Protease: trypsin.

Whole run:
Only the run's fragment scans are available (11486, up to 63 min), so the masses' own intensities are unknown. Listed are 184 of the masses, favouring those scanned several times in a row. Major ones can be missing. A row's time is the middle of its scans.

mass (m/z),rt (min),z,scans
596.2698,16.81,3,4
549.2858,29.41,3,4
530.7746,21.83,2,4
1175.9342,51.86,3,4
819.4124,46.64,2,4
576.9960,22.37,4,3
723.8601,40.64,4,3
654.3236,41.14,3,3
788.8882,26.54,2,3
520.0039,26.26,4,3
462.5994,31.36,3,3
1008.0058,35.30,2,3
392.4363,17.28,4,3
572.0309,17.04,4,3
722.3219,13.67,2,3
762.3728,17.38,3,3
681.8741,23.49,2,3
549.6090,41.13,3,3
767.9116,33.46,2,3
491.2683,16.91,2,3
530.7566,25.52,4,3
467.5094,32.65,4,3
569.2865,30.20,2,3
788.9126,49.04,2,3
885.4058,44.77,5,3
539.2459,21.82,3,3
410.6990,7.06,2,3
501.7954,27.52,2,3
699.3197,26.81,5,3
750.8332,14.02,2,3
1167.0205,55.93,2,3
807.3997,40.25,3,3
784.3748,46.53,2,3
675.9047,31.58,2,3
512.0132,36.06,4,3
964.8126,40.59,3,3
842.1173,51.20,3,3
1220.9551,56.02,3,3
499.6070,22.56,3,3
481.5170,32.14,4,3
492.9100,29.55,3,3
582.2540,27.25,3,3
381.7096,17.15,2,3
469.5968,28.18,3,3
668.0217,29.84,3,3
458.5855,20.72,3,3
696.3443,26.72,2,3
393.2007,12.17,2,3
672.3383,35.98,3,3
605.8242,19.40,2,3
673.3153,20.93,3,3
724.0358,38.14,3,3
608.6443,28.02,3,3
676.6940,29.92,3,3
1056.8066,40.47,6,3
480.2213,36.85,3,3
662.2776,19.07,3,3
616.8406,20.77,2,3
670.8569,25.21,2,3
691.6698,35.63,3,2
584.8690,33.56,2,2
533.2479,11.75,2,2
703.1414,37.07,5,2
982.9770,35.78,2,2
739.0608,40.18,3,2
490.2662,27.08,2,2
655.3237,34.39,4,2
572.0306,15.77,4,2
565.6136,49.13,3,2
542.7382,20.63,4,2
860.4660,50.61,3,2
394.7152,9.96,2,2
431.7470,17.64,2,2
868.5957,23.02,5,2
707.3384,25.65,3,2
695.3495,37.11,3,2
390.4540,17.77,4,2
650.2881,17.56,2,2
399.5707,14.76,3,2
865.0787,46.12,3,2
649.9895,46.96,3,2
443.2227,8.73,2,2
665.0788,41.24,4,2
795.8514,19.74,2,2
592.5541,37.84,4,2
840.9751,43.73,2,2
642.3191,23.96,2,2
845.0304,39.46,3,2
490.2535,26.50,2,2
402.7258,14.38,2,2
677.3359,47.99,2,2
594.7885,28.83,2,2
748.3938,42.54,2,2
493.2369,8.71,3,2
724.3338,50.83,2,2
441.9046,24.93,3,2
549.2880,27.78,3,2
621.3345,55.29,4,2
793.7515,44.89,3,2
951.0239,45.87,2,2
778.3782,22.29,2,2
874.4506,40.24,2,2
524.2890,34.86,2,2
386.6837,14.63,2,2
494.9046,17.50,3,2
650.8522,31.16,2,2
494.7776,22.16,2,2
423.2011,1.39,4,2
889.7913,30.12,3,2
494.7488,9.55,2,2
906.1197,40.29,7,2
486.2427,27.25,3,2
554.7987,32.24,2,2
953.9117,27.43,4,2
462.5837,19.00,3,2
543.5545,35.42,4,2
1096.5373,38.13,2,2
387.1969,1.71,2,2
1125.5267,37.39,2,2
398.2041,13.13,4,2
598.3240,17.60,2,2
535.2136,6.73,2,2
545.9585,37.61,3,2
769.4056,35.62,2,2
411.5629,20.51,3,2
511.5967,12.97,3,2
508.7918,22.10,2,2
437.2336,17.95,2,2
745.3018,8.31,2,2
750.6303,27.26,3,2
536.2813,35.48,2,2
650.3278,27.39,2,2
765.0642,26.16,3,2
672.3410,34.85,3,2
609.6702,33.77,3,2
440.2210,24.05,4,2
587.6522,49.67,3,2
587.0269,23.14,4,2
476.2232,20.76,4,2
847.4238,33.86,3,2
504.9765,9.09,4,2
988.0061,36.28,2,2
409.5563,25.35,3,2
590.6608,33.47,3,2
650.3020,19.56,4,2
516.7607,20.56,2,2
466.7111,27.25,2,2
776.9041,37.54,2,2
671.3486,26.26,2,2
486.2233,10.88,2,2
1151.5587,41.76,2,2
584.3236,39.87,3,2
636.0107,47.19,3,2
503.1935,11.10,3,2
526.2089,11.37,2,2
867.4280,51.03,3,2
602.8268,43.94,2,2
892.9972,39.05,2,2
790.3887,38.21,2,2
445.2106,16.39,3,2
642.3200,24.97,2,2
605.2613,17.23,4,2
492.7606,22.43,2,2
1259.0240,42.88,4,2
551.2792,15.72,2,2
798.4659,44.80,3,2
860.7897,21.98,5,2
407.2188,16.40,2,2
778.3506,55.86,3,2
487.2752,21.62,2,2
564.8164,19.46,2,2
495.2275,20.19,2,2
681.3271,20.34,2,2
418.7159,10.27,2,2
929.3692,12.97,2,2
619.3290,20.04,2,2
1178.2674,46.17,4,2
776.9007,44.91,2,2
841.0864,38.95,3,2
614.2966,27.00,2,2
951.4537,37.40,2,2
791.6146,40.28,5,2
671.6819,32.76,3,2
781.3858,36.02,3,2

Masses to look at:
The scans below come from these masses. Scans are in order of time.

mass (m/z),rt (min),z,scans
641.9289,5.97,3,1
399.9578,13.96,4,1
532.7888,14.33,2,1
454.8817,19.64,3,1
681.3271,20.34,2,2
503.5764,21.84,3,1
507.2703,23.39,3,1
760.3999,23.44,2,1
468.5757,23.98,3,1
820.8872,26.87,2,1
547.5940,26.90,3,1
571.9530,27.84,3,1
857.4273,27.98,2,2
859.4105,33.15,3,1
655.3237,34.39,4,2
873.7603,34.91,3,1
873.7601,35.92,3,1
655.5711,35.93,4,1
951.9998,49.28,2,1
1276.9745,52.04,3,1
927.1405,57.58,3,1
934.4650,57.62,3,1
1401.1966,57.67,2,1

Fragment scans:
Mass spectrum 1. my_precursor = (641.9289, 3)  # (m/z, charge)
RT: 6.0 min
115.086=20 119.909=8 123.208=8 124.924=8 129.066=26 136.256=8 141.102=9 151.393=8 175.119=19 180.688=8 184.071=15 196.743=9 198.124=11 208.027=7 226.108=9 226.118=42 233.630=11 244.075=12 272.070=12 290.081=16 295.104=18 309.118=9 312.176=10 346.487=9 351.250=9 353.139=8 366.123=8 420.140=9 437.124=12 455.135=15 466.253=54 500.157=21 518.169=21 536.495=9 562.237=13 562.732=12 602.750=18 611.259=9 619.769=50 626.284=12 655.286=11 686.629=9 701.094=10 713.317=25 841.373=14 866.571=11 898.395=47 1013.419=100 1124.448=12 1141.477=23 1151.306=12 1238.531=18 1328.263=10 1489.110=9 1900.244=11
Annotation: 175.119 [y1], 312.176 [y2], 466.253 [y4], 233.630 [y4++], 626.284 [y5], 713.317 [y6], 841.373 [y8], 898.395 [y9], 1013.419 [y10], 1141.477 [y11], 1238.531 [y12], 619.769 [y12++], 655.286 [y13++], 290.081 [b2], 518.169 [b4], 1124.448 [y11-NH3], 562.237 [y11-H2O++], 562.732 [y11-NH3++], 611.259 [y12-NH3++], 272.070 [b2-H2O], 500.157 [b4-H2O], 129.066 [int GA], 198.124 [int PQ-CO], 226.118 [int PQ]
Likeliest peptide: EC[+57.0215]NNPAPQN[+0.9840]GGASC[+57.0215]PGHR (confidence 90%)

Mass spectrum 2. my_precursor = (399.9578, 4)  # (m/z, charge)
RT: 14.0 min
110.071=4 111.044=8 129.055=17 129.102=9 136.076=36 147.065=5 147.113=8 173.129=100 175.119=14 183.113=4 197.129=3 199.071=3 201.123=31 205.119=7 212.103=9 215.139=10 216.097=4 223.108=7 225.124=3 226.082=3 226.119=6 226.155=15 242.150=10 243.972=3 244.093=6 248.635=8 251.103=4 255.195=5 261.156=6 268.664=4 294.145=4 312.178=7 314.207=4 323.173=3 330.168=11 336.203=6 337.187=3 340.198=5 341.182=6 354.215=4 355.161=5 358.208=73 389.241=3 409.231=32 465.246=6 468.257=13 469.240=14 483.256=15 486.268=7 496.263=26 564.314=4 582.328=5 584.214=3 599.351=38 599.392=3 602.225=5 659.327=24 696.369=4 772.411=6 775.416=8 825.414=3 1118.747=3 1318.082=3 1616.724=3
Annotation: 175.119 [y1], 312.178 [y2], 409.231 [y3], 205.119 [y3++], 496.263 [y4], 248.635 [y4++], 659.327 [y5], 330.168 [y5++], 772.411 [y6], 226.155 [b2], 354.215 [b3], 483.256 [b4], 582.328 [b5], 696.369 [b6], 825.414 [b7], 336.203 [b3-H2O], 337.187 [b3-NH3], 465.246 [b4-H2O], 564.314 [b5-H2O], 355.161 [int PQE], 110.071 [imm(H)], 136.076 [imm(Y)]
Likeliest peptide: KPQEVNELYSPHR (confidence 99%)

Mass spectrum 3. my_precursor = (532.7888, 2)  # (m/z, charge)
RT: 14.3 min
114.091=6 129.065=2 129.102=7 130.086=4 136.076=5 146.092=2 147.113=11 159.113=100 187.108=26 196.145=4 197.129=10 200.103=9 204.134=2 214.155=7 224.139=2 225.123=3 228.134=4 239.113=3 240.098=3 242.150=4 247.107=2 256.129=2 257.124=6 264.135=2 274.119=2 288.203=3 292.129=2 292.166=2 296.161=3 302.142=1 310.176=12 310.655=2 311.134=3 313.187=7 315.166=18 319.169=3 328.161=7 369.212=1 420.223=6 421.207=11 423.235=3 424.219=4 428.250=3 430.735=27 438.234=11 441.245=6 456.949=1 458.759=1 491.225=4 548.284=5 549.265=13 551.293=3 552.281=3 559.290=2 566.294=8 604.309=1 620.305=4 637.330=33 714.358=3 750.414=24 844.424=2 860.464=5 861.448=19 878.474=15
Annotation: 147.113 [y1], 310.176 [y2], 438.234 [y3], 566.294 [y4], 637.330 [y5], 319.169 [y5++], 750.414 [y6], 878.474 [y7], 187.108 [b2], 315.166 [b3], 428.250 [b4], 129.102 [y1-H2O], 130.086 [y1-NH3], 292.166 [y2-H2O], 420.223 [y3-H2O], 421.207 [y3-NH3], 548.284 [y4-H2O], 549.265 [y4-NH3], 620.305 [y5-NH3], 310.655 [y5-NH3++], 861.448 [y7-NH3], 159.113 [a2], 200.103 [int AQ], 214.155 [int QL-CO], 228.134 [int VQ], 242.150 [int QL], 257.124 [int QQ], 264.135 [int QY-CO], 292.129 [int QY], 313.187 [int QLA], 328.161 [int AQQ], 441.245 [int QLAQ], 491.225 [int AQQY], 136.076 [imm(Y)]
Likeliest peptide: SVQLAQQYK (confidence 99%)

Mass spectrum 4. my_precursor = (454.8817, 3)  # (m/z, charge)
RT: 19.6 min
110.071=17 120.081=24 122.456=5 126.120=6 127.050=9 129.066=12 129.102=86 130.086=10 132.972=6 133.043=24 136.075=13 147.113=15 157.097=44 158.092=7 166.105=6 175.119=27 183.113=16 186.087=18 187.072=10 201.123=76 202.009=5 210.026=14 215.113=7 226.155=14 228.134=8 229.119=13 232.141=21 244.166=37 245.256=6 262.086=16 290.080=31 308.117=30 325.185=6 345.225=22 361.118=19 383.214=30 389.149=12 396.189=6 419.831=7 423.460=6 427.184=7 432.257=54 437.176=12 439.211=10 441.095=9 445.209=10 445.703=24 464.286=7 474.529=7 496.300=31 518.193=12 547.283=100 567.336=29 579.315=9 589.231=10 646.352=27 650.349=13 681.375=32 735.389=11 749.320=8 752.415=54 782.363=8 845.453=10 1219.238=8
Annotation: 175.119 [y1], 232.141 [y2], 345.225 [y3], 432.257 [y4], 547.283 [y5], 646.352 [y6], 845.453 [y8], 229.119 [b2], 389.149 [b3], 518.193 [b4], 589.231 [b5], 158.092 [y1-NH3], 215.113 [y2-NH3], 201.123 [a2], 361.118 [int C[+57.0215]EA], 133.043 [imm(C(cam))]
Likeliest peptide: DIC[+57.0215]EAQVN[+0.9840]SLGR (confidence 99%)

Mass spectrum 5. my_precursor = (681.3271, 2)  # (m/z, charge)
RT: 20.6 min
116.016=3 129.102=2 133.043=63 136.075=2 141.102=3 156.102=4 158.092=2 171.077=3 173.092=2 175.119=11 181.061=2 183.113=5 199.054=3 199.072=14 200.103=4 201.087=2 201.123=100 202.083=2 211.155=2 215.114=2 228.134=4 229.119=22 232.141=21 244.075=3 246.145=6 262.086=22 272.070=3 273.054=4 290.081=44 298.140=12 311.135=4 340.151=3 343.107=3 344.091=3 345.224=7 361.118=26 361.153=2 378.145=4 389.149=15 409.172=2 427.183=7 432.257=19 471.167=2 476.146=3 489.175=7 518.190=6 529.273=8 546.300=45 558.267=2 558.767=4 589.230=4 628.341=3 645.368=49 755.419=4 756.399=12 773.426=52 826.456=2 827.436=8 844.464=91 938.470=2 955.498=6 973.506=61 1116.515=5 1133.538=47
Compared with scan 4, this peptide measures about 0.98 Da lighter. Recurring here: scan 4's b2, b3, b4, b5, y1, y2, y3 and y4. Shifted by that mass: that scan's y5 to 546.300, y6 to 645.368, y8 to 844.464.
Annotation: 175.119 [y1], 232.141 [y2], 345.224 [y3], 432.257 [y4], 546.300 [y5], 645.368 [y6], 773.426 [y7], 844.464 [y8], 973.506 [y9], 1133.538 [y10], 229.119 [b2], 389.149 [b3], 518.190 [b4], 589.230 [b5], 158.092 [y1-NH3], 215.114 [y2-NH3], 529.273 [y5-NH3], 628.341 [y6-NH3], 755.419 [y7-H2O], 756.399 [y7-NH3], 826.456 [y8-H2O], 827.436 [y8-NH3], 955.498 [y9-H2O], 1116.515 [y10-NH3], 558.267 [y10-H2O++], 201.123 [a2], 361.153 [a3], 173.092 [int EA-CO], 200.103 [int AQ], 201.087 [int EA], 202.083 [int NS], 228.134 [int QV], 262.086 [int C[+57.0215]E-CO], 272.070 [int C[+57.0215]E-H2O], 290.081 [int C[+57.0215]E], 343.107 [int C[+57.0215]EA-H2O], 361.118 [int C[+57.0215]EA], 489.175 [int C[+57.0215]EAQ], 133.043 [imm(C(cam))]
Likeliest peptide: DIC[+57.0215]EAQVNSLGR (confidence 99%)

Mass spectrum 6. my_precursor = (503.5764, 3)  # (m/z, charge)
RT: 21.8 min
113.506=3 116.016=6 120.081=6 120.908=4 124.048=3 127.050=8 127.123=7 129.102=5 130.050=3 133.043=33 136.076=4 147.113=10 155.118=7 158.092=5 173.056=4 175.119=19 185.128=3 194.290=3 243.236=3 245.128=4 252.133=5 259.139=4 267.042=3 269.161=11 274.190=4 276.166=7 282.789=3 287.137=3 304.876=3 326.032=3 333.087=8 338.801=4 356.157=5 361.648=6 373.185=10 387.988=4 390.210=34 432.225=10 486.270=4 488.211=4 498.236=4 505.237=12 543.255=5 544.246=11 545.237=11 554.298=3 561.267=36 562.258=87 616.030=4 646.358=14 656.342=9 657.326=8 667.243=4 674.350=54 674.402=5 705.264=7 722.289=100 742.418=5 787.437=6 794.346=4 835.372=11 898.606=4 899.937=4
Annotation: 175.119 [y1], 276.166 [y2], 390.210 [y3], 505.237 [y4], 562.258 [y5], 722.289 [y6], 361.648 [y6++], 835.372 [y7], 155.118 [b1], 269.161 [b2], 432.225 [b3], 561.267 [b4], 674.350 [b5], 787.437 [b6], 158.092 [y1-NH3], 259.139 [y2-NH3], 373.185 [y3-NH3], 488.211 [y4-NH3], 545.237 [y5-NH3], 705.264 [y6-NH3], 252.133 [b2-NH3], 543.255 [b4-H2O], 544.246 [b4-NH3], 656.342 [b5-H2O], 657.326 [b5-NH3], 127.123 [a1], 646.358 [a5], 173.056 [int GD], 333.087 [int C[+57.0215]GD], 133.043 [imm(C(cam))], 136.076 [imm(Y)]
Likeliest peptide: [+26.0157]-KNYELLC[+57.0215]GDNTR (confidence 90%)

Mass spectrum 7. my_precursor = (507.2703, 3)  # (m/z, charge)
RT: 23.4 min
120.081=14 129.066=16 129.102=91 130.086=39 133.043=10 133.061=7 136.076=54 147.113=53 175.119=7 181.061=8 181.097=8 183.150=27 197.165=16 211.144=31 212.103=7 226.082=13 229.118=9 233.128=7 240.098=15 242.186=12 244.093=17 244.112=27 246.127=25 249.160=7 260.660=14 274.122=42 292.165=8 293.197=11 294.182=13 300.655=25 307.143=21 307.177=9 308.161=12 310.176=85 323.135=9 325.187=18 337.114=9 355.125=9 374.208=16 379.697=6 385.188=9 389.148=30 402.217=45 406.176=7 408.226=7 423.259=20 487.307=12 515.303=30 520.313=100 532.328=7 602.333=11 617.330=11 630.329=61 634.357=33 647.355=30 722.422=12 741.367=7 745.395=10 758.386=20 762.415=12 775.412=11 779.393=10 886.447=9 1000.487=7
Annotation: 147.113 [y1], 310.176 [y2], 423.259 [y3], 520.313 [y4], 260.660 [y4++], 634.357 [y5], 762.415 [y6], 242.186 [b2], 402.217 [b3], 515.303 [b4], 630.329 [b5], 758.386 [b6], 379.697 [b6++], 886.447 [b7], 1000.487 [b8], 129.102 [y1-H2O], 130.086 [y1-NH3], 292.165 [y2-H2O], 617.330 [y5-NH3], 745.395 [y6-NH3], 385.188 [b3-NH3], 741.367 [b6-NH3], 487.307 [a4], 602.333 [a5], 183.150 [int PL-CO], 211.144 [int PL], 212.103 [int NP], 229.118 [int LD], 244.093 [int DQ], 246.127 [int IC[+57.0215]-CO], 274.122 [int IC[+57.0215]], 325.187 [int NPL], 374.208 [int PLY], 389.148 [int C[+57.0215]LD], 133.043 [imm(C(cam))], 136.076 [imm(Y)]
Likeliest peptide: KIC[+57.0215]LDQQNPLYK (confidence 99%)

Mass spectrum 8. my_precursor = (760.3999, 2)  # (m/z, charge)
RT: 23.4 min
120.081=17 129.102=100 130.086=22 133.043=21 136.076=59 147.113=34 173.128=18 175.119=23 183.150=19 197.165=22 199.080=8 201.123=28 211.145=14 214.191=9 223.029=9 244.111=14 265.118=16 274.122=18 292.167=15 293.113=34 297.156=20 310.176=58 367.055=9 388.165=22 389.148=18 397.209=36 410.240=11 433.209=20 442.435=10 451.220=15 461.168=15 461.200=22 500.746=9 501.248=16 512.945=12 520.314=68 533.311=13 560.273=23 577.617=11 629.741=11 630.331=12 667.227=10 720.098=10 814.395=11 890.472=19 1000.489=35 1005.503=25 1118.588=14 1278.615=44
Same neutral mass as scan 7, at another charge and at about the same time. The peaks in common include that scan's b5, b8, y1, y2 and y4.
Annotation: 147.113 [y1], 310.176 [y2], 520.314 [y4], 890.472 [y7], 1005.503 [y8], 1118.588 [y9], 1278.615 [y10], 630.331 [b5], 1000.489 [b8], 500.746 [b8++], 129.102 [y1-H2O], 130.086 [y1-NH3], 292.167 [y2-H2O], 214.191 [a2], 389.148 [int C[+57.0215]LD], 133.043 [imm(C(cam))], 136.076 [imm(Y)]
Likeliest peptide: KIC[+57.0215]LDQQNPLYK (confidence 99%)

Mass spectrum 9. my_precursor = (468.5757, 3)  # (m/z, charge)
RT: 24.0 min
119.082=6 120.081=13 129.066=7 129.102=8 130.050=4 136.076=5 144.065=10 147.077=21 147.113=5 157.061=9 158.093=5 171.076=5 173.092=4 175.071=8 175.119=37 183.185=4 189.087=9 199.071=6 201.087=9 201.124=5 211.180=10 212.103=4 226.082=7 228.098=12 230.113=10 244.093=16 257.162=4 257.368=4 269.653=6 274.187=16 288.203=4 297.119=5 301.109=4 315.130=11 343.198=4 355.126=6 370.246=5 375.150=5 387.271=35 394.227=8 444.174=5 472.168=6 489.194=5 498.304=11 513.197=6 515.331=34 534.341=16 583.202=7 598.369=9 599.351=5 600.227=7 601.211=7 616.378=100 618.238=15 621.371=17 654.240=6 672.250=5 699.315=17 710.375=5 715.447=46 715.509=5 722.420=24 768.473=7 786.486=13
Annotation: 175.119 [y1], 274.187 [y2], 387.271 [y3], 515.331 [y4], 616.378 [y5], 715.447 [y6], 786.486 [y7], 175.071 [b2], 375.150 [b4], 489.194 [b5], 618.238 [b6], 158.093 [y1-NH3], 257.162 [y2-NH3], 370.246 [y3-NH3], 498.304 [y4-NH3], 598.369 [y5-H2O], 599.351 [y5-NH3], 768.473 [y7-H2O], 157.061 [b2-H2O], 228.098 [b3-H2O], 472.168 [b5-NH3], 600.227 [b6-H2O], 601.211 [b6-NH3], 672.250 [b7-NH3], 147.077 [a2], 173.092 [int AE-CO], 201.087 [int AE], 201.124 [int VT], 212.103 [int TQ-H2O], 226.082 [int EN-H2O], 230.113 [int TQ], 244.093 [int EN], 297.119 [int AEN-H2O], 315.130 [int AEN], 343.198 [int TQL], 444.174 [int AENE]
Likeliest peptide: SSAENEAVTQLVR (confidence 99%)

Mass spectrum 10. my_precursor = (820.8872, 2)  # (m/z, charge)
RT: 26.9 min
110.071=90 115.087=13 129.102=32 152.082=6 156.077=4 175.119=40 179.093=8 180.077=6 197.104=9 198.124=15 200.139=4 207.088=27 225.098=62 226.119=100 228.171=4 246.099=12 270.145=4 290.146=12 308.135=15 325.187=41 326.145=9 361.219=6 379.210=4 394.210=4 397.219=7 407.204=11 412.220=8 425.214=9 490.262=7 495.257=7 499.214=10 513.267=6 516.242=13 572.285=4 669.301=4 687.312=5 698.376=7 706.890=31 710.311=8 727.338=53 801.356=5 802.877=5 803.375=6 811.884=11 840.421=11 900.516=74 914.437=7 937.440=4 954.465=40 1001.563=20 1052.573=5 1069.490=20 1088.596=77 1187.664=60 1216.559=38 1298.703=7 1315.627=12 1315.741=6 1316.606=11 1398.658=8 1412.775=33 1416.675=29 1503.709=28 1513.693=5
Annotation: 175.119 [y1], 290.146 [y2], 516.242 [y4], 727.338 [y6], 840.421 [y7], 954.465 [y8], 1069.490 [y9], 1216.559 [y10], 1315.627 [y11], 1416.675 [y12], 1503.709 [y13], 225.098 [b2], 326.145 [b3], 425.214 [b4], 572.285 [b5], 687.312 [b6], 801.356 [b7], 914.437 [b8], 499.214 [y4-NH3], 710.311 [y6-NH3], 937.440 [y8-NH3], 1398.658 [y12-H2O], 207.088 [b2-H2O], 308.135 [b3-H2O], 407.204 [b4-H2O], 669.301 [b6-H2O], 197.104 [a2], 397.219 [a4], 811.884 [prec-H2O++], 325.187 [int NLP], 110.071 [imm(H)]
Likeliest peptide: HSTVFDNLPNPEDR (confidence 99%)
Probably co-isolated: KVPQVSTPTLVEVSR [z=2] - 228.171 [b2], 361.219 [y3], 490.262 [y4], 900.516 [y8], 1001.563 [y9], 1088.596 [y10], 1187.664 [y11], 1412.775 [y13]

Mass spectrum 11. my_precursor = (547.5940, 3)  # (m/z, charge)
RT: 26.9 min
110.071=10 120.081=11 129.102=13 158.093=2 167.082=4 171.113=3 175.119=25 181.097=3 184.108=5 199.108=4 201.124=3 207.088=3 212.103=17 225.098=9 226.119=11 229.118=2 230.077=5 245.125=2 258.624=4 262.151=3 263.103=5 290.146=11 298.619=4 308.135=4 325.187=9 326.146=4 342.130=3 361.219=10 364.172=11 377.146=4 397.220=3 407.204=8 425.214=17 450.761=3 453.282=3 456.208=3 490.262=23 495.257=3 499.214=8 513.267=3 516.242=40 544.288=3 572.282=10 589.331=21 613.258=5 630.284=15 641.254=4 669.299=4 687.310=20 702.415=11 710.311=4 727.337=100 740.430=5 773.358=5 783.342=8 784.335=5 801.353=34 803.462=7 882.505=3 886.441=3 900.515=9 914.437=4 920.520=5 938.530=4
Same neutral mass as scan 10, in a different charge state and at about the same time. Shared peaks include scan 10's b5, b6, b7, b8, y1, y2, y4 and y6.
Annotation: 175.119 [y1], 290.146 [y2], 516.242 [y4], 258.624 [y4++], 630.284 [y5], 727.337 [y6], 364.172 [y6++], 225.098 [b2], 326.146 [b3], 425.214 [b4], 572.282 [b5], 687.310 [b6], 801.353 [b7], 914.437 [b8], 158.093 [y1-NH3], 499.214 [y4-NH3], 613.258 [y5-NH3], 710.311 [y6-NH3], 207.088 [b2-H2O], 308.135 [b3-H2O], 407.204 [b4-H2O], 669.299 [b6-H2O], 783.342 [b7-H2O], 397.220 [a4], 544.288 [a5], 773.358 [a7], 886.441 [a8], 184.108 [int PN-CO], 201.124 [int TV], 212.103 [int PN], 230.077 [int DN], 263.103 [int FD], 325.187 [int NLP], 342.130 [int PED], 377.146 [int FDN], 110.071 [imm(H)], 120.081 [imm(F)]
Likeliest peptide: HSTVFDNLPNPEDR (confidence 99%)
Probably co-isolated: KVPQVSTPTLVEVSR [z=3] - 262.151 [y2], 361.219 [y3], 453.282 [b4], 490.262 [y4], 589.331 [y5], 702.415 [y6], 740.430 [b7], 803.462 [y7], 900.515 [y8], 938.530 [b9]

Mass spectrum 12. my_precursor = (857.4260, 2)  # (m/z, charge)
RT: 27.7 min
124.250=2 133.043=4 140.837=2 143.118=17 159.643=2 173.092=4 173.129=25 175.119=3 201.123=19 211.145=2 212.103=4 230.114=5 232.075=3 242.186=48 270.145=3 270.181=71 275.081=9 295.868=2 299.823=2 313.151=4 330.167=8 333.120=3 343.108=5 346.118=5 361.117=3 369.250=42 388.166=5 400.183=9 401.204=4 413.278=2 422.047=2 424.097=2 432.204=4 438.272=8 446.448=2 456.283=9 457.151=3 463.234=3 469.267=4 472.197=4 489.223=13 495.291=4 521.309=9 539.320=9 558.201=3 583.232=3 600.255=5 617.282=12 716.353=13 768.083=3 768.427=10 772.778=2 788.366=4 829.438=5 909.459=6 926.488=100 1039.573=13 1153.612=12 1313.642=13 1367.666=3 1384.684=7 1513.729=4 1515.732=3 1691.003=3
Annotation: 175.119 [y1], 432.204 [y3], 489.223 [y4], 617.282 [y5], 716.353 [y6], 829.438 [y7], 926.488 [y8], 1039.573 [y9], 1153.612 [y10], 1313.642 [y11], 1384.684 [y12], 1513.729 [y13], 201.123 [b2], 330.167 [b3], 401.204 [b4], 788.366 [b7], 472.197 [y4-NH3], 600.255 [y5-NH3], 909.459 [y8-NH3], 1367.666 [y12-NH3], 173.129 [a2], 211.145 [int LP], 232.075 [int AC[+57.0215]], 275.081 [int C[+57.0215]N], 343.108 [int EAC[+57.0215]-H2O], 346.118 [int AC[+57.0215]N], 361.117 [int EAC[+57.0215]], 388.166 [int C[+57.0215]NL], 438.272 [int NLPI], 495.291 [int PIVQG], 133.043 [imm(C(cam))]
Likeliest peptide: TVEAC[+57.0215]NLPIVQGPC[+57.0215]R (confidence 99%)

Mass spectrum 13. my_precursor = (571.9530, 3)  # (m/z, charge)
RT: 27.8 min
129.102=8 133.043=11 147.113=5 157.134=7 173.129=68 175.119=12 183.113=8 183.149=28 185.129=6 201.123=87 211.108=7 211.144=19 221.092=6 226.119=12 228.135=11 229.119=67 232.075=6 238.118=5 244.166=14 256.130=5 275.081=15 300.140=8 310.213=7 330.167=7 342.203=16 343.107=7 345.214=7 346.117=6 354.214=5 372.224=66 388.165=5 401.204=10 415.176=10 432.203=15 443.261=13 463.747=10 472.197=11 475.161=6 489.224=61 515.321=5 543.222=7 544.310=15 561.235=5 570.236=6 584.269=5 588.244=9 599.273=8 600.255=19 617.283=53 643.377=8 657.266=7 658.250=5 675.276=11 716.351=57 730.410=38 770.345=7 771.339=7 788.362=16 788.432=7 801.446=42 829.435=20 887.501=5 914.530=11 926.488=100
The same neutral mass as scan 12, in a different charge state and at about the same time. Shared peaks include that scan's b7, y1, y3, y4, y5, y6, y7 and y8.
Annotation: 175.119 [y1], 432.203 [y3], 489.224 [y4], 617.283 [y5], 716.351 [y6], 829.435 [y7], 926.488 [y8], 463.747 [y8++], 201.123 [b2], 330.167 [b3], 401.204 [b4], 561.235 [b5], 675.276 [b6], 788.362 [b7], 415.176 [y3-NH3], 472.197 [y4-NH3], 600.255 [y5-NH3], 183.113 [b2-H2O], 543.222 [b5-H2O], 657.266 [b6-H2O], 658.250 [b6-NH3], 770.345 [b7-H2O], 771.339 [b7-NH3], 173.129 [a2], 183.149 [int LP-CO], 211.144 [int LP], 228.135 [int NL], 232.075 [int AC[+57.0215]], 275.081 [int C[+57.0215]N], 310.213 [int PIV], 346.117 [int AC[+57.0215]N], 388.165 [int C[+57.0215]NL], 475.161 [int EAC[+57.0215]N], 133.043 [imm(C(cam))]
Likeliest peptide: TVEAC[+57.0215]NLPIVQGPC[+57.0215]R (confidence 99%)
Probably co-isolated: DLLASVTAPQK [z=2] - 147.113 [y1], 229.119 [b2], 342.203 [b3], 372.224 [y3], 443.261 [y4], 544.310 [y5], 643.377 [y6], 730.410 [y7], 801.446 [y8], 914.530 [y9]

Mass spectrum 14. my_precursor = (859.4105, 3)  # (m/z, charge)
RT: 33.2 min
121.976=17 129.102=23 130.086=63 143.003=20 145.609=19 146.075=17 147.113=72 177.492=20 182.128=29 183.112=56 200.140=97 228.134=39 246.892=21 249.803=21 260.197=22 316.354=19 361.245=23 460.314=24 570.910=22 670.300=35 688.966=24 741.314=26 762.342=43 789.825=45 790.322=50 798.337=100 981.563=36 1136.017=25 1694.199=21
Annotation: none
Likeliest peptide: unassigned

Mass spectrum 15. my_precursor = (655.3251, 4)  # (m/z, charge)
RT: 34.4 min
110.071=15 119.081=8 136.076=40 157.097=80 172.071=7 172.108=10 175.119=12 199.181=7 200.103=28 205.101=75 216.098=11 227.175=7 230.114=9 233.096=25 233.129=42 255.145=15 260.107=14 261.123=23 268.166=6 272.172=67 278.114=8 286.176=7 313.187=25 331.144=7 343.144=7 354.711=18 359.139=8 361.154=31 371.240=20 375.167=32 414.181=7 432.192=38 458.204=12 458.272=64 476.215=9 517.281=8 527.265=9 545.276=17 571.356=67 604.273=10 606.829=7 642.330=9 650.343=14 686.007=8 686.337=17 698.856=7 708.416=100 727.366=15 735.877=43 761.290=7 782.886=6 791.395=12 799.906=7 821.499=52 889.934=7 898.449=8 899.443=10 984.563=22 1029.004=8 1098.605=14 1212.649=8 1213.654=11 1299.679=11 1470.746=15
Annotation: 175.119 [y1], 272.172 [y2], 371.240 [y3], 458.272 [y4], 571.356 [y5], 708.416 [y6], 354.711 [y6++], 821.499 [y7], 984.563 [y8], 1098.605 [y9], 1212.649 [y10], 606.829 [y10++], 1299.679 [y11], 650.343 [y11++], 1470.746 [y13], 735.877 [y13++], 799.906 [y14++], 233.096 [b2], 361.154 [b3], 432.192 [b4], 545.276 [b5], 642.330 [b6], 255.145 [y2-NH3], 698.856 [y12-NH3++], 727.366 [y13-NH3++], 791.395 [y14-NH3++], 898.449 [y16-H2O++], 1029.004 [y18-NH3++], 343.144 [b3-H2O], 414.181 [b4-H2O], 527.265 [b5-H2O], 205.101 [a2], 517.281 [a5], 172.071 [int GN], 172.108 [int QA-CO], 200.103 [int QA], 216.098 [int NT], 230.114 [int TQ], 233.129 [int PY-CO], 260.107 [int MQ], 261.123 [int PY], 278.114 [int YN], 313.187 [int QAL], 331.144 [int MQA], 375.167 [int PYN], 476.215 [int PYNT], 604.273 [int PYNTQ], 110.071 [imm(H)], 136.076 [imm(Y)], 1213.654 [y10 isotope]
Likeliest peptide: TMQALPYNTQGNSNNYLHLSVPR (confidence 99%)

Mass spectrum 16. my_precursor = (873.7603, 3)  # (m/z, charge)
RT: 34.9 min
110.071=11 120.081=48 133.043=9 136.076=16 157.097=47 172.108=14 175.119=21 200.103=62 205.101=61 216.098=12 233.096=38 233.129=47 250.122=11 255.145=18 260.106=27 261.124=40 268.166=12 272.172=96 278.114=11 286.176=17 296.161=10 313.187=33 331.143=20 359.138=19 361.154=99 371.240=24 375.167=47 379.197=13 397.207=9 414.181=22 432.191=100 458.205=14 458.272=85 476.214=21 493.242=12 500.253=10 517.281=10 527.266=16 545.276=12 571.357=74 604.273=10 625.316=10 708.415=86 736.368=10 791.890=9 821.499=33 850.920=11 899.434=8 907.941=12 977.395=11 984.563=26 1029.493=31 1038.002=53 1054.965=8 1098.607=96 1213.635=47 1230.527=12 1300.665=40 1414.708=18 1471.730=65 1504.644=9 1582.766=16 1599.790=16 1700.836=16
Compared with scan 15, the neutral mass is about 0.99 Da heavier. The peaks in common include scan 15's y2, y3, y4, y5, y6, y7, y8 and y9. Shifted by that mass, divided by the ion's charge: that scan's y10 to 1213.635, y11 to 1300.665, y13 to 1471.730, y13++ to 736.368.
Annotation: 175.119 [y1], 272.172 [y2], 371.240 [y3], 458.272 [y4], 571.357 [y5], 708.415 [y6], 821.499 [y7], 984.563 [y8], 1098.607 [y9], 1213.635 [y10], 1300.665 [y11], 1414.708 [y12], 1471.730 [y13], 736.368 [y13++], 1599.790 [y14], 1700.836 [y15], 850.920 [y15++], 907.941 [y16++], 1038.002 [y18++], 233.096 [b2], 361.154 [b3], 432.191 [b4], 545.276 [b5], 255.145 [y2-NH3], 1582.766 [y14-NH3], 791.890 [y14-NH3++], 899.434 [y16-NH3++], 1029.493 [y18-NH3++], 414.181 [b4-H2O], 527.266 [b5-H2O], 1504.644 [b14-NH3], 205.101 [a2], 517.281 [a5], 172.108 [int QA-CO], 200.103 [int QA], 216.098 [int NT], 233.129 [int PY-CO], 260.106 [int MQ], 261.124 [int PY], 278.114 [int YN], 313.187 [int QAL], 331.143 [int MQA], 375.167 [int PYN], 476.214 [int PYNT], 604.273 [int PYNTQ], 110.071 [imm(H)], 136.076 [imm(Y)]
Likeliest peptide: TMQALPYNTQGNSN[+0.9840]NYLHLSVPR (confidence 95%)

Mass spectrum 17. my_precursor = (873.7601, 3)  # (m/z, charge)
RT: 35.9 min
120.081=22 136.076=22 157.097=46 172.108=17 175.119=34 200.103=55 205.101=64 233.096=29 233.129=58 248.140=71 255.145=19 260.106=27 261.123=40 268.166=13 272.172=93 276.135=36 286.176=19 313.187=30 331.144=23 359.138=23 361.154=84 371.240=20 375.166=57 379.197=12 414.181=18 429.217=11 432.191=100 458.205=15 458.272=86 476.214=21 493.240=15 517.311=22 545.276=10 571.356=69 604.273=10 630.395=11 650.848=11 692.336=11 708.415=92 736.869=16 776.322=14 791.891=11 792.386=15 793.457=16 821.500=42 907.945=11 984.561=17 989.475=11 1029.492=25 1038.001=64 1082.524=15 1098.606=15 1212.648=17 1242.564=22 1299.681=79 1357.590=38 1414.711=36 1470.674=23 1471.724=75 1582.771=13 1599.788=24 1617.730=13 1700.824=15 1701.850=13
The same precursor as scan 16. A modification may sit on another residue here, which would move the fragments between the two sites. Recurring here: that scan's y8, y9, y12, y13, y14, y15, y16++ and y18++.
Annotation: 175.119 [y1], 272.172 [y2], 371.240 [y3], 458.272 [y4], 571.356 [y5], 708.415 [y6], 821.500 [y7], 984.561 [y8], 1098.606 [y9], 1212.648 [y10], 1299.681 [y11], 1414.711 [y12], 1471.724 [y13], 1599.788 [y14], 1700.824 [y15], 907.945 [y16++], 989.475 [y17++], 1038.001 [y18++], 233.096 [b2], 361.154 [b3], 432.191 [b4], 545.276 [b5], 255.145 [y2-NH3], 1582.771 [y14-NH3], 791.891 [y14-NH3++], 1029.492 [y18-NH3++], 414.181 [b4-H2O], 205.101 [a2], 172.108 [int QA-CO], 200.103 [int QA], 233.129 [int PY-CO], 260.106 [int MQ], 261.123 [int PY], 313.187 [int QAL], 331.144 [int MQA], 375.166 [int PYN], 476.214 [int PYNT], 604.273 [int PYNTQ], 136.076 [imm(Y)], 792.386 [y14-NH3++ isotope]
Likeliest peptide: TMQALPYNTQGN[+0.9840]SNNYLHLSVPR (confidence 98%)

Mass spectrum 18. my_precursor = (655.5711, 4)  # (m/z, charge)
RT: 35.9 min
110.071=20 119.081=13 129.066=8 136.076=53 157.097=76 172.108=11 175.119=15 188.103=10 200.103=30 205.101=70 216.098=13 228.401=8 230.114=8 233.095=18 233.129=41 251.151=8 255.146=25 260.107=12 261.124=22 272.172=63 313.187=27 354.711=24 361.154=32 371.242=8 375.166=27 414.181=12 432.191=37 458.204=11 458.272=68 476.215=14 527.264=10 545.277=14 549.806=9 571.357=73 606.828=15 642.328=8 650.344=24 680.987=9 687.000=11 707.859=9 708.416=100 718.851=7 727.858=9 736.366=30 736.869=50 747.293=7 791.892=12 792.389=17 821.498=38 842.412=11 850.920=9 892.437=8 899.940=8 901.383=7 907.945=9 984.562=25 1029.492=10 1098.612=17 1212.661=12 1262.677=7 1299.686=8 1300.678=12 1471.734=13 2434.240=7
The same neutral mass as scan 17, in a different charge state and at about the same time. Shared peaks include that scan's y5, y6, y7, y8, y9, y11, y13 and y16++.
Annotation: 175.119 [y1], 272.172 [y2], 371.242 [y3], 458.272 [y4], 571.357 [y5], 708.416 [y6], 354.711 [y6++], 821.498 [y7], 984.562 [y8], 1098.612 [y9], 549.806 [y9++], 606.828 [y10++], 1299.686 [y11], 650.344 [y11++], 707.859 [y12++], 1471.734 [y13], 736.366 [y13++], 850.920 [y15++], 907.945 [y16++], 233.095 [b2], 361.154 [b3], 432.191 [b4], 545.277 [b5], 642.328 [b6], 255.146 [y2-NH3], 727.858 [y13-NH3++], 791.892 [y14-NH3++], 842.412 [y15-NH3++], 1029.492 [y18-NH3++], 414.181 [b4-H2O], 527.264 [b5-H2O], 205.101 [a2], 172.108 [int QA-CO], 188.103 [int NT-CO], 200.103 [int QA], 216.098 [int NT], 230.114 [int TQ], 233.129 [int PY-CO], 251.151 [int LH], 260.107 [int MQ], 261.124 [int PY], 313.187 [int QAL], 375.166 [int PYN], 476.215 [int PYNT], 110.071 [imm(H)], 136.076 [imm(Y)], 736.869 [y13++ isotope], 792.389 [y14-NH3++ isotope]
Likeliest peptide: TMQALPYNTQGN[+0.9840]SNNYLHLSVPR (confidence 99%)

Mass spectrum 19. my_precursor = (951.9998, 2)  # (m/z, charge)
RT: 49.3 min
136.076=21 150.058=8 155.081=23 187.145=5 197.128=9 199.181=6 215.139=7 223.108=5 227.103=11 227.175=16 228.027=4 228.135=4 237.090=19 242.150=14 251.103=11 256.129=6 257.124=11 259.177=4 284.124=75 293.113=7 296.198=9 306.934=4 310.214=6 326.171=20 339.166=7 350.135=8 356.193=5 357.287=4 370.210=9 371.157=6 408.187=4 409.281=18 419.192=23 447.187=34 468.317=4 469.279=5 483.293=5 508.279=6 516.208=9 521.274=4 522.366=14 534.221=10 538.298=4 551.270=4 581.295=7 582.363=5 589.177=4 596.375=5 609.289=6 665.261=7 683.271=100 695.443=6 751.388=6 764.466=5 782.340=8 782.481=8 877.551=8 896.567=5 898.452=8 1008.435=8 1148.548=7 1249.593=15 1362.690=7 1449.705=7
Annotation: 150.058 [y1], 237.090 [y2], 683.271 [y6], 782.340 [y7], 1008.435 [y9], 227.175 [b2], 468.317 [b4], 596.375 [b5], 695.443 [b6], 782.481 [b7], 665.261 [y6-H2O], 764.466 [b7-H2O], 877.551 [b8-H2O], 199.181 [a2], 284.124 [int PGE], 326.171 [int PEV], 350.135 [int GEY], 356.193 [int QQV], 370.210 [int LQQ], 447.187 [int PGEY], 469.279 [int LQQV], 483.293 [int LLQQ], 534.221 [int PGEYS], 609.289 [int PEVPGE], 136.076 [imm(Y)]
Likeliest peptide: LLLQQVSLPEVPGEYSM (confidence 99%)

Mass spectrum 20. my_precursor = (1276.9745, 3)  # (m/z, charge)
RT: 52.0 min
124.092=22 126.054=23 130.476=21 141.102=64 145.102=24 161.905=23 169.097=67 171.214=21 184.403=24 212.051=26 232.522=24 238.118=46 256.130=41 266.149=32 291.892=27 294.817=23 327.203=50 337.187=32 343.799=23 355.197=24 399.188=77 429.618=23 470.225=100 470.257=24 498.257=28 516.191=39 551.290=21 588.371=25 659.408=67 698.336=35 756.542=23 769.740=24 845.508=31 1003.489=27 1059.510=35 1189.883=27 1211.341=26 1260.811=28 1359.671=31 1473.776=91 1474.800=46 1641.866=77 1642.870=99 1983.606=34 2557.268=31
Annotation: 588.371 [y5], 659.408 [y6], 845.508 [y8], 1473.776 [y14], 1641.866 [y16], 169.097 [b2], 256.130 [b3], 355.197 [b4], 470.225 [b5], 698.336 [b7], 238.118 [b3-H2O], 337.187 [b4-H2O], 141.102 [a2], 327.203 [a4], 266.149 [int PAP], 399.188 [int PSVD], 498.257 [int PSVDV], 516.191 [int PSSED], 1642.870 [y16 isotope]
Likeliest peptide: APSVDVEMTSYC[+57.0215]LLAHLTAQPAPSSEDLSVATQIVK (confidence 90%)

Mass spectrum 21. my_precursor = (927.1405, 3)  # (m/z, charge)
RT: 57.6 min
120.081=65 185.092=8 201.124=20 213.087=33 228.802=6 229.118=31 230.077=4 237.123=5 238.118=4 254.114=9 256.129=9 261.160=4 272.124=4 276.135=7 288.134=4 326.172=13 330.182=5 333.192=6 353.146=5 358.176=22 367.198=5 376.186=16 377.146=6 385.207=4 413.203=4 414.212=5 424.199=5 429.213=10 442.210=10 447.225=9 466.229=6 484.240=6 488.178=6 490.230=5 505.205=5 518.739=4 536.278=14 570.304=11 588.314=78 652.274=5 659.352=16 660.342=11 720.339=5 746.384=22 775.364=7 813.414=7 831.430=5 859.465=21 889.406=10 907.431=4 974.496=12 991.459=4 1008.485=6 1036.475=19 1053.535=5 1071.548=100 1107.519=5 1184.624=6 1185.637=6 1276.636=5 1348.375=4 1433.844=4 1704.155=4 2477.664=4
Annotation: 333.192 [y2], 588.314 [y5], 659.352 [y6], 330.182 [y6++], 746.384 [y7], 859.465 [y8], 974.496 [y9], 1071.548 [y10], 536.278 [y10++], 1184.624 [y11], 229.118 [b2], 376.186 [b3], 447.225 [b4], 831.430 [b8], 570.304 [y5-H2O], 1053.535 [y10-H2O], 358.176 [b3-H2O], 429.213 [b4-H2O], 813.414 [b8-H2O], 201.124 [a2], 185.092 [int PS], 213.087 [int PD], 230.077 [int DN], 238.118 [int APS-H2O], 254.114 [int PSS-H2O], 256.129 [int APS], 261.160 [int IF], 272.124 [int PSS], 276.135 [int FQ], 288.134 [int TW], 326.172 [int IPD], 377.146 [int DNF], 385.207 [int PSSI], 413.203 [int PDIS], 442.210 [int PGTW], 484.240 [int PDISA], 490.230 [int DNFL], 505.205 [int FQDN], 120.081 [imm(F)], 1185.637 [y11 isotope]
Likeliest peptide: EVFAPSSIFQDNFLIPDISAPGTWK (confidence 99%)

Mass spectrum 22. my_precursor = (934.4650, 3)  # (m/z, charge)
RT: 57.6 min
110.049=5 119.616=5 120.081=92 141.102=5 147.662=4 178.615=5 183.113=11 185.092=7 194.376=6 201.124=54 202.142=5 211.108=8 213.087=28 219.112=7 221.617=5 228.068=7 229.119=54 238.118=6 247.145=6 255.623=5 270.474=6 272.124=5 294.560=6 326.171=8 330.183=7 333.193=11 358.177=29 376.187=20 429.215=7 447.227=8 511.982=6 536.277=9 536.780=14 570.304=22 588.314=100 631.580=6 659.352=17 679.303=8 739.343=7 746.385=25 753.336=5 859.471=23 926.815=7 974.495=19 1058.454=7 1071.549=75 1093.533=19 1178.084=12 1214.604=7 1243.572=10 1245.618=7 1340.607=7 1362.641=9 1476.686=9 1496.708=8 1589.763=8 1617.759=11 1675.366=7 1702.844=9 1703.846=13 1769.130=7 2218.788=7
Compared with scan 21, the neutral mass is about 21.97 Da heavier. Shared peaks include that scan's y5, y6, y6++, y7, y8, y9, y10 and y10++.
Annotation: 333.193 [y2], 588.314 [y5], 659.352 [y6], 330.183 [y6++], 746.385 [y7], 859.471 [y8], 974.495 [y9], 1071.549 [y10], 536.277 [y10++], 1178.084 [y21++], 229.119 [b2], 376.187 [b3], 447.227 [b4], 1243.572 [b11], 1617.759 [b14], 570.304 [y5-H2O], 211.108 [b2-H2O], 358.177 [b3-H2O], 429.215 [b4-H2O], 201.124 [a2], 1589.763 [a14], 185.092 [int PS], 213.087 [int PD], 219.112 [int FA], 247.145 [int VF], 272.124 [int PSS], 326.171 [int IPD], 120.081 [imm(F)]
Likeliest peptide: EVFAPSSIFQDNFLIPDISAPGTWK with a sodium ion in place of a proton (+21.982 Da) (unlocalised) (confidence 90%)

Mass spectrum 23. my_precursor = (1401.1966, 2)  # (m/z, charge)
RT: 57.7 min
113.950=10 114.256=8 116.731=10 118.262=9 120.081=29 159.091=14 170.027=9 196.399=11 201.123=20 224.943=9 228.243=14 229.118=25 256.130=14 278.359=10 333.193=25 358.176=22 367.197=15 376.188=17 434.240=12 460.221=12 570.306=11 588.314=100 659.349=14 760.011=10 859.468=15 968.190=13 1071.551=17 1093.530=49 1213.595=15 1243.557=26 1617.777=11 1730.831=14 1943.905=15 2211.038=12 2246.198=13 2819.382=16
Annotation: 333.193 [y2], 434.240 [y3], 588.314 [y5], 659.349 [y6], 859.468 [y8], 1071.551 [y10], 1213.595 [y22++], 229.118 [b2], 376.188 [b3], 1243.557 [b11], 1617.777 [b14], 1730.831 [b15], 570.306 [y5-H2O], 358.176 [b3-H2O], 201.123 [a2], 256.130 [int APS], 120.081 [imm(F)], 159.091 [imm(W)]
Likeliest peptide: EVFAPSSIFQDNFLIPDISAPGTWK with a sodium ion in place of a proton (+21.982 Da) (unlocalised) (confidence 40%)

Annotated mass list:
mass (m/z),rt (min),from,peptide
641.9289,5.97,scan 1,EC[+57.0215]NNPAPQN[+0.9840]GGASC[+57.0215]PGHR
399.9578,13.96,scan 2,KPQEVNELYSPHR
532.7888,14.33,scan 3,SVQLAQQYK
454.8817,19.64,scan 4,DIC[+57.0215]EAQVN[+0.9840]SLGR
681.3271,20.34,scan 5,DIC[+57.0215]EAQVNSLGR
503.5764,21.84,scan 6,[+26.0157]-KNYELLC[+57.0215]GDNTR
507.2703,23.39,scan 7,KIC[+57.0215]LDQQNPLYK
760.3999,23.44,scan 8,KIC[+57.0215]LDQQNPLYK
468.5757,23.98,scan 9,SSAENEAVTQLVR
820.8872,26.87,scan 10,HSTVFDNLPNPEDR
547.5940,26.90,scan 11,HSTVFDNLPNPEDR
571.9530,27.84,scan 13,TVEAC[+57.0215]NLPIVQGPC[+57.0215]R
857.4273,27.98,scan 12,TVEAC[+57.0215]NLPIVQGPC[+57.0215]R
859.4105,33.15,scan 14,no label
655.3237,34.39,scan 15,TMQALPYNTQGNSNNYLHLSVPR
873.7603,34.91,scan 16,TMQALPYNTQGNSN[+0.9840]NYLHLSVPR
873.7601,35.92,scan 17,TMQALPYNTQGN[+0.9840]SNNYLHLSVPR
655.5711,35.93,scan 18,TMQALPYNTQGN[+0.9840]SNNYLHLSVPR
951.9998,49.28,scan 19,LLLQQVSLPEVPGEYSM
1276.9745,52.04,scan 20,APSVDVEMTSYC[+57.0215]LLAHLTAQPAPSSEDLSVATQIVK
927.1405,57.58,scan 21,EVFAPSSIFQDNFLIPDISAPGTWK
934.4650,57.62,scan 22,"EVFAPSSIFQDNFLIPDISAPGTWK plus a sodium ion in place of a proton (+21.982 Da), site not determined"
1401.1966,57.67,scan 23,"EVFAPSSIFQDNFLIPDISAPGTWK and a sodium ion in place of a proton (+21.982 Da), position not fixed by the fragments (only a guess)"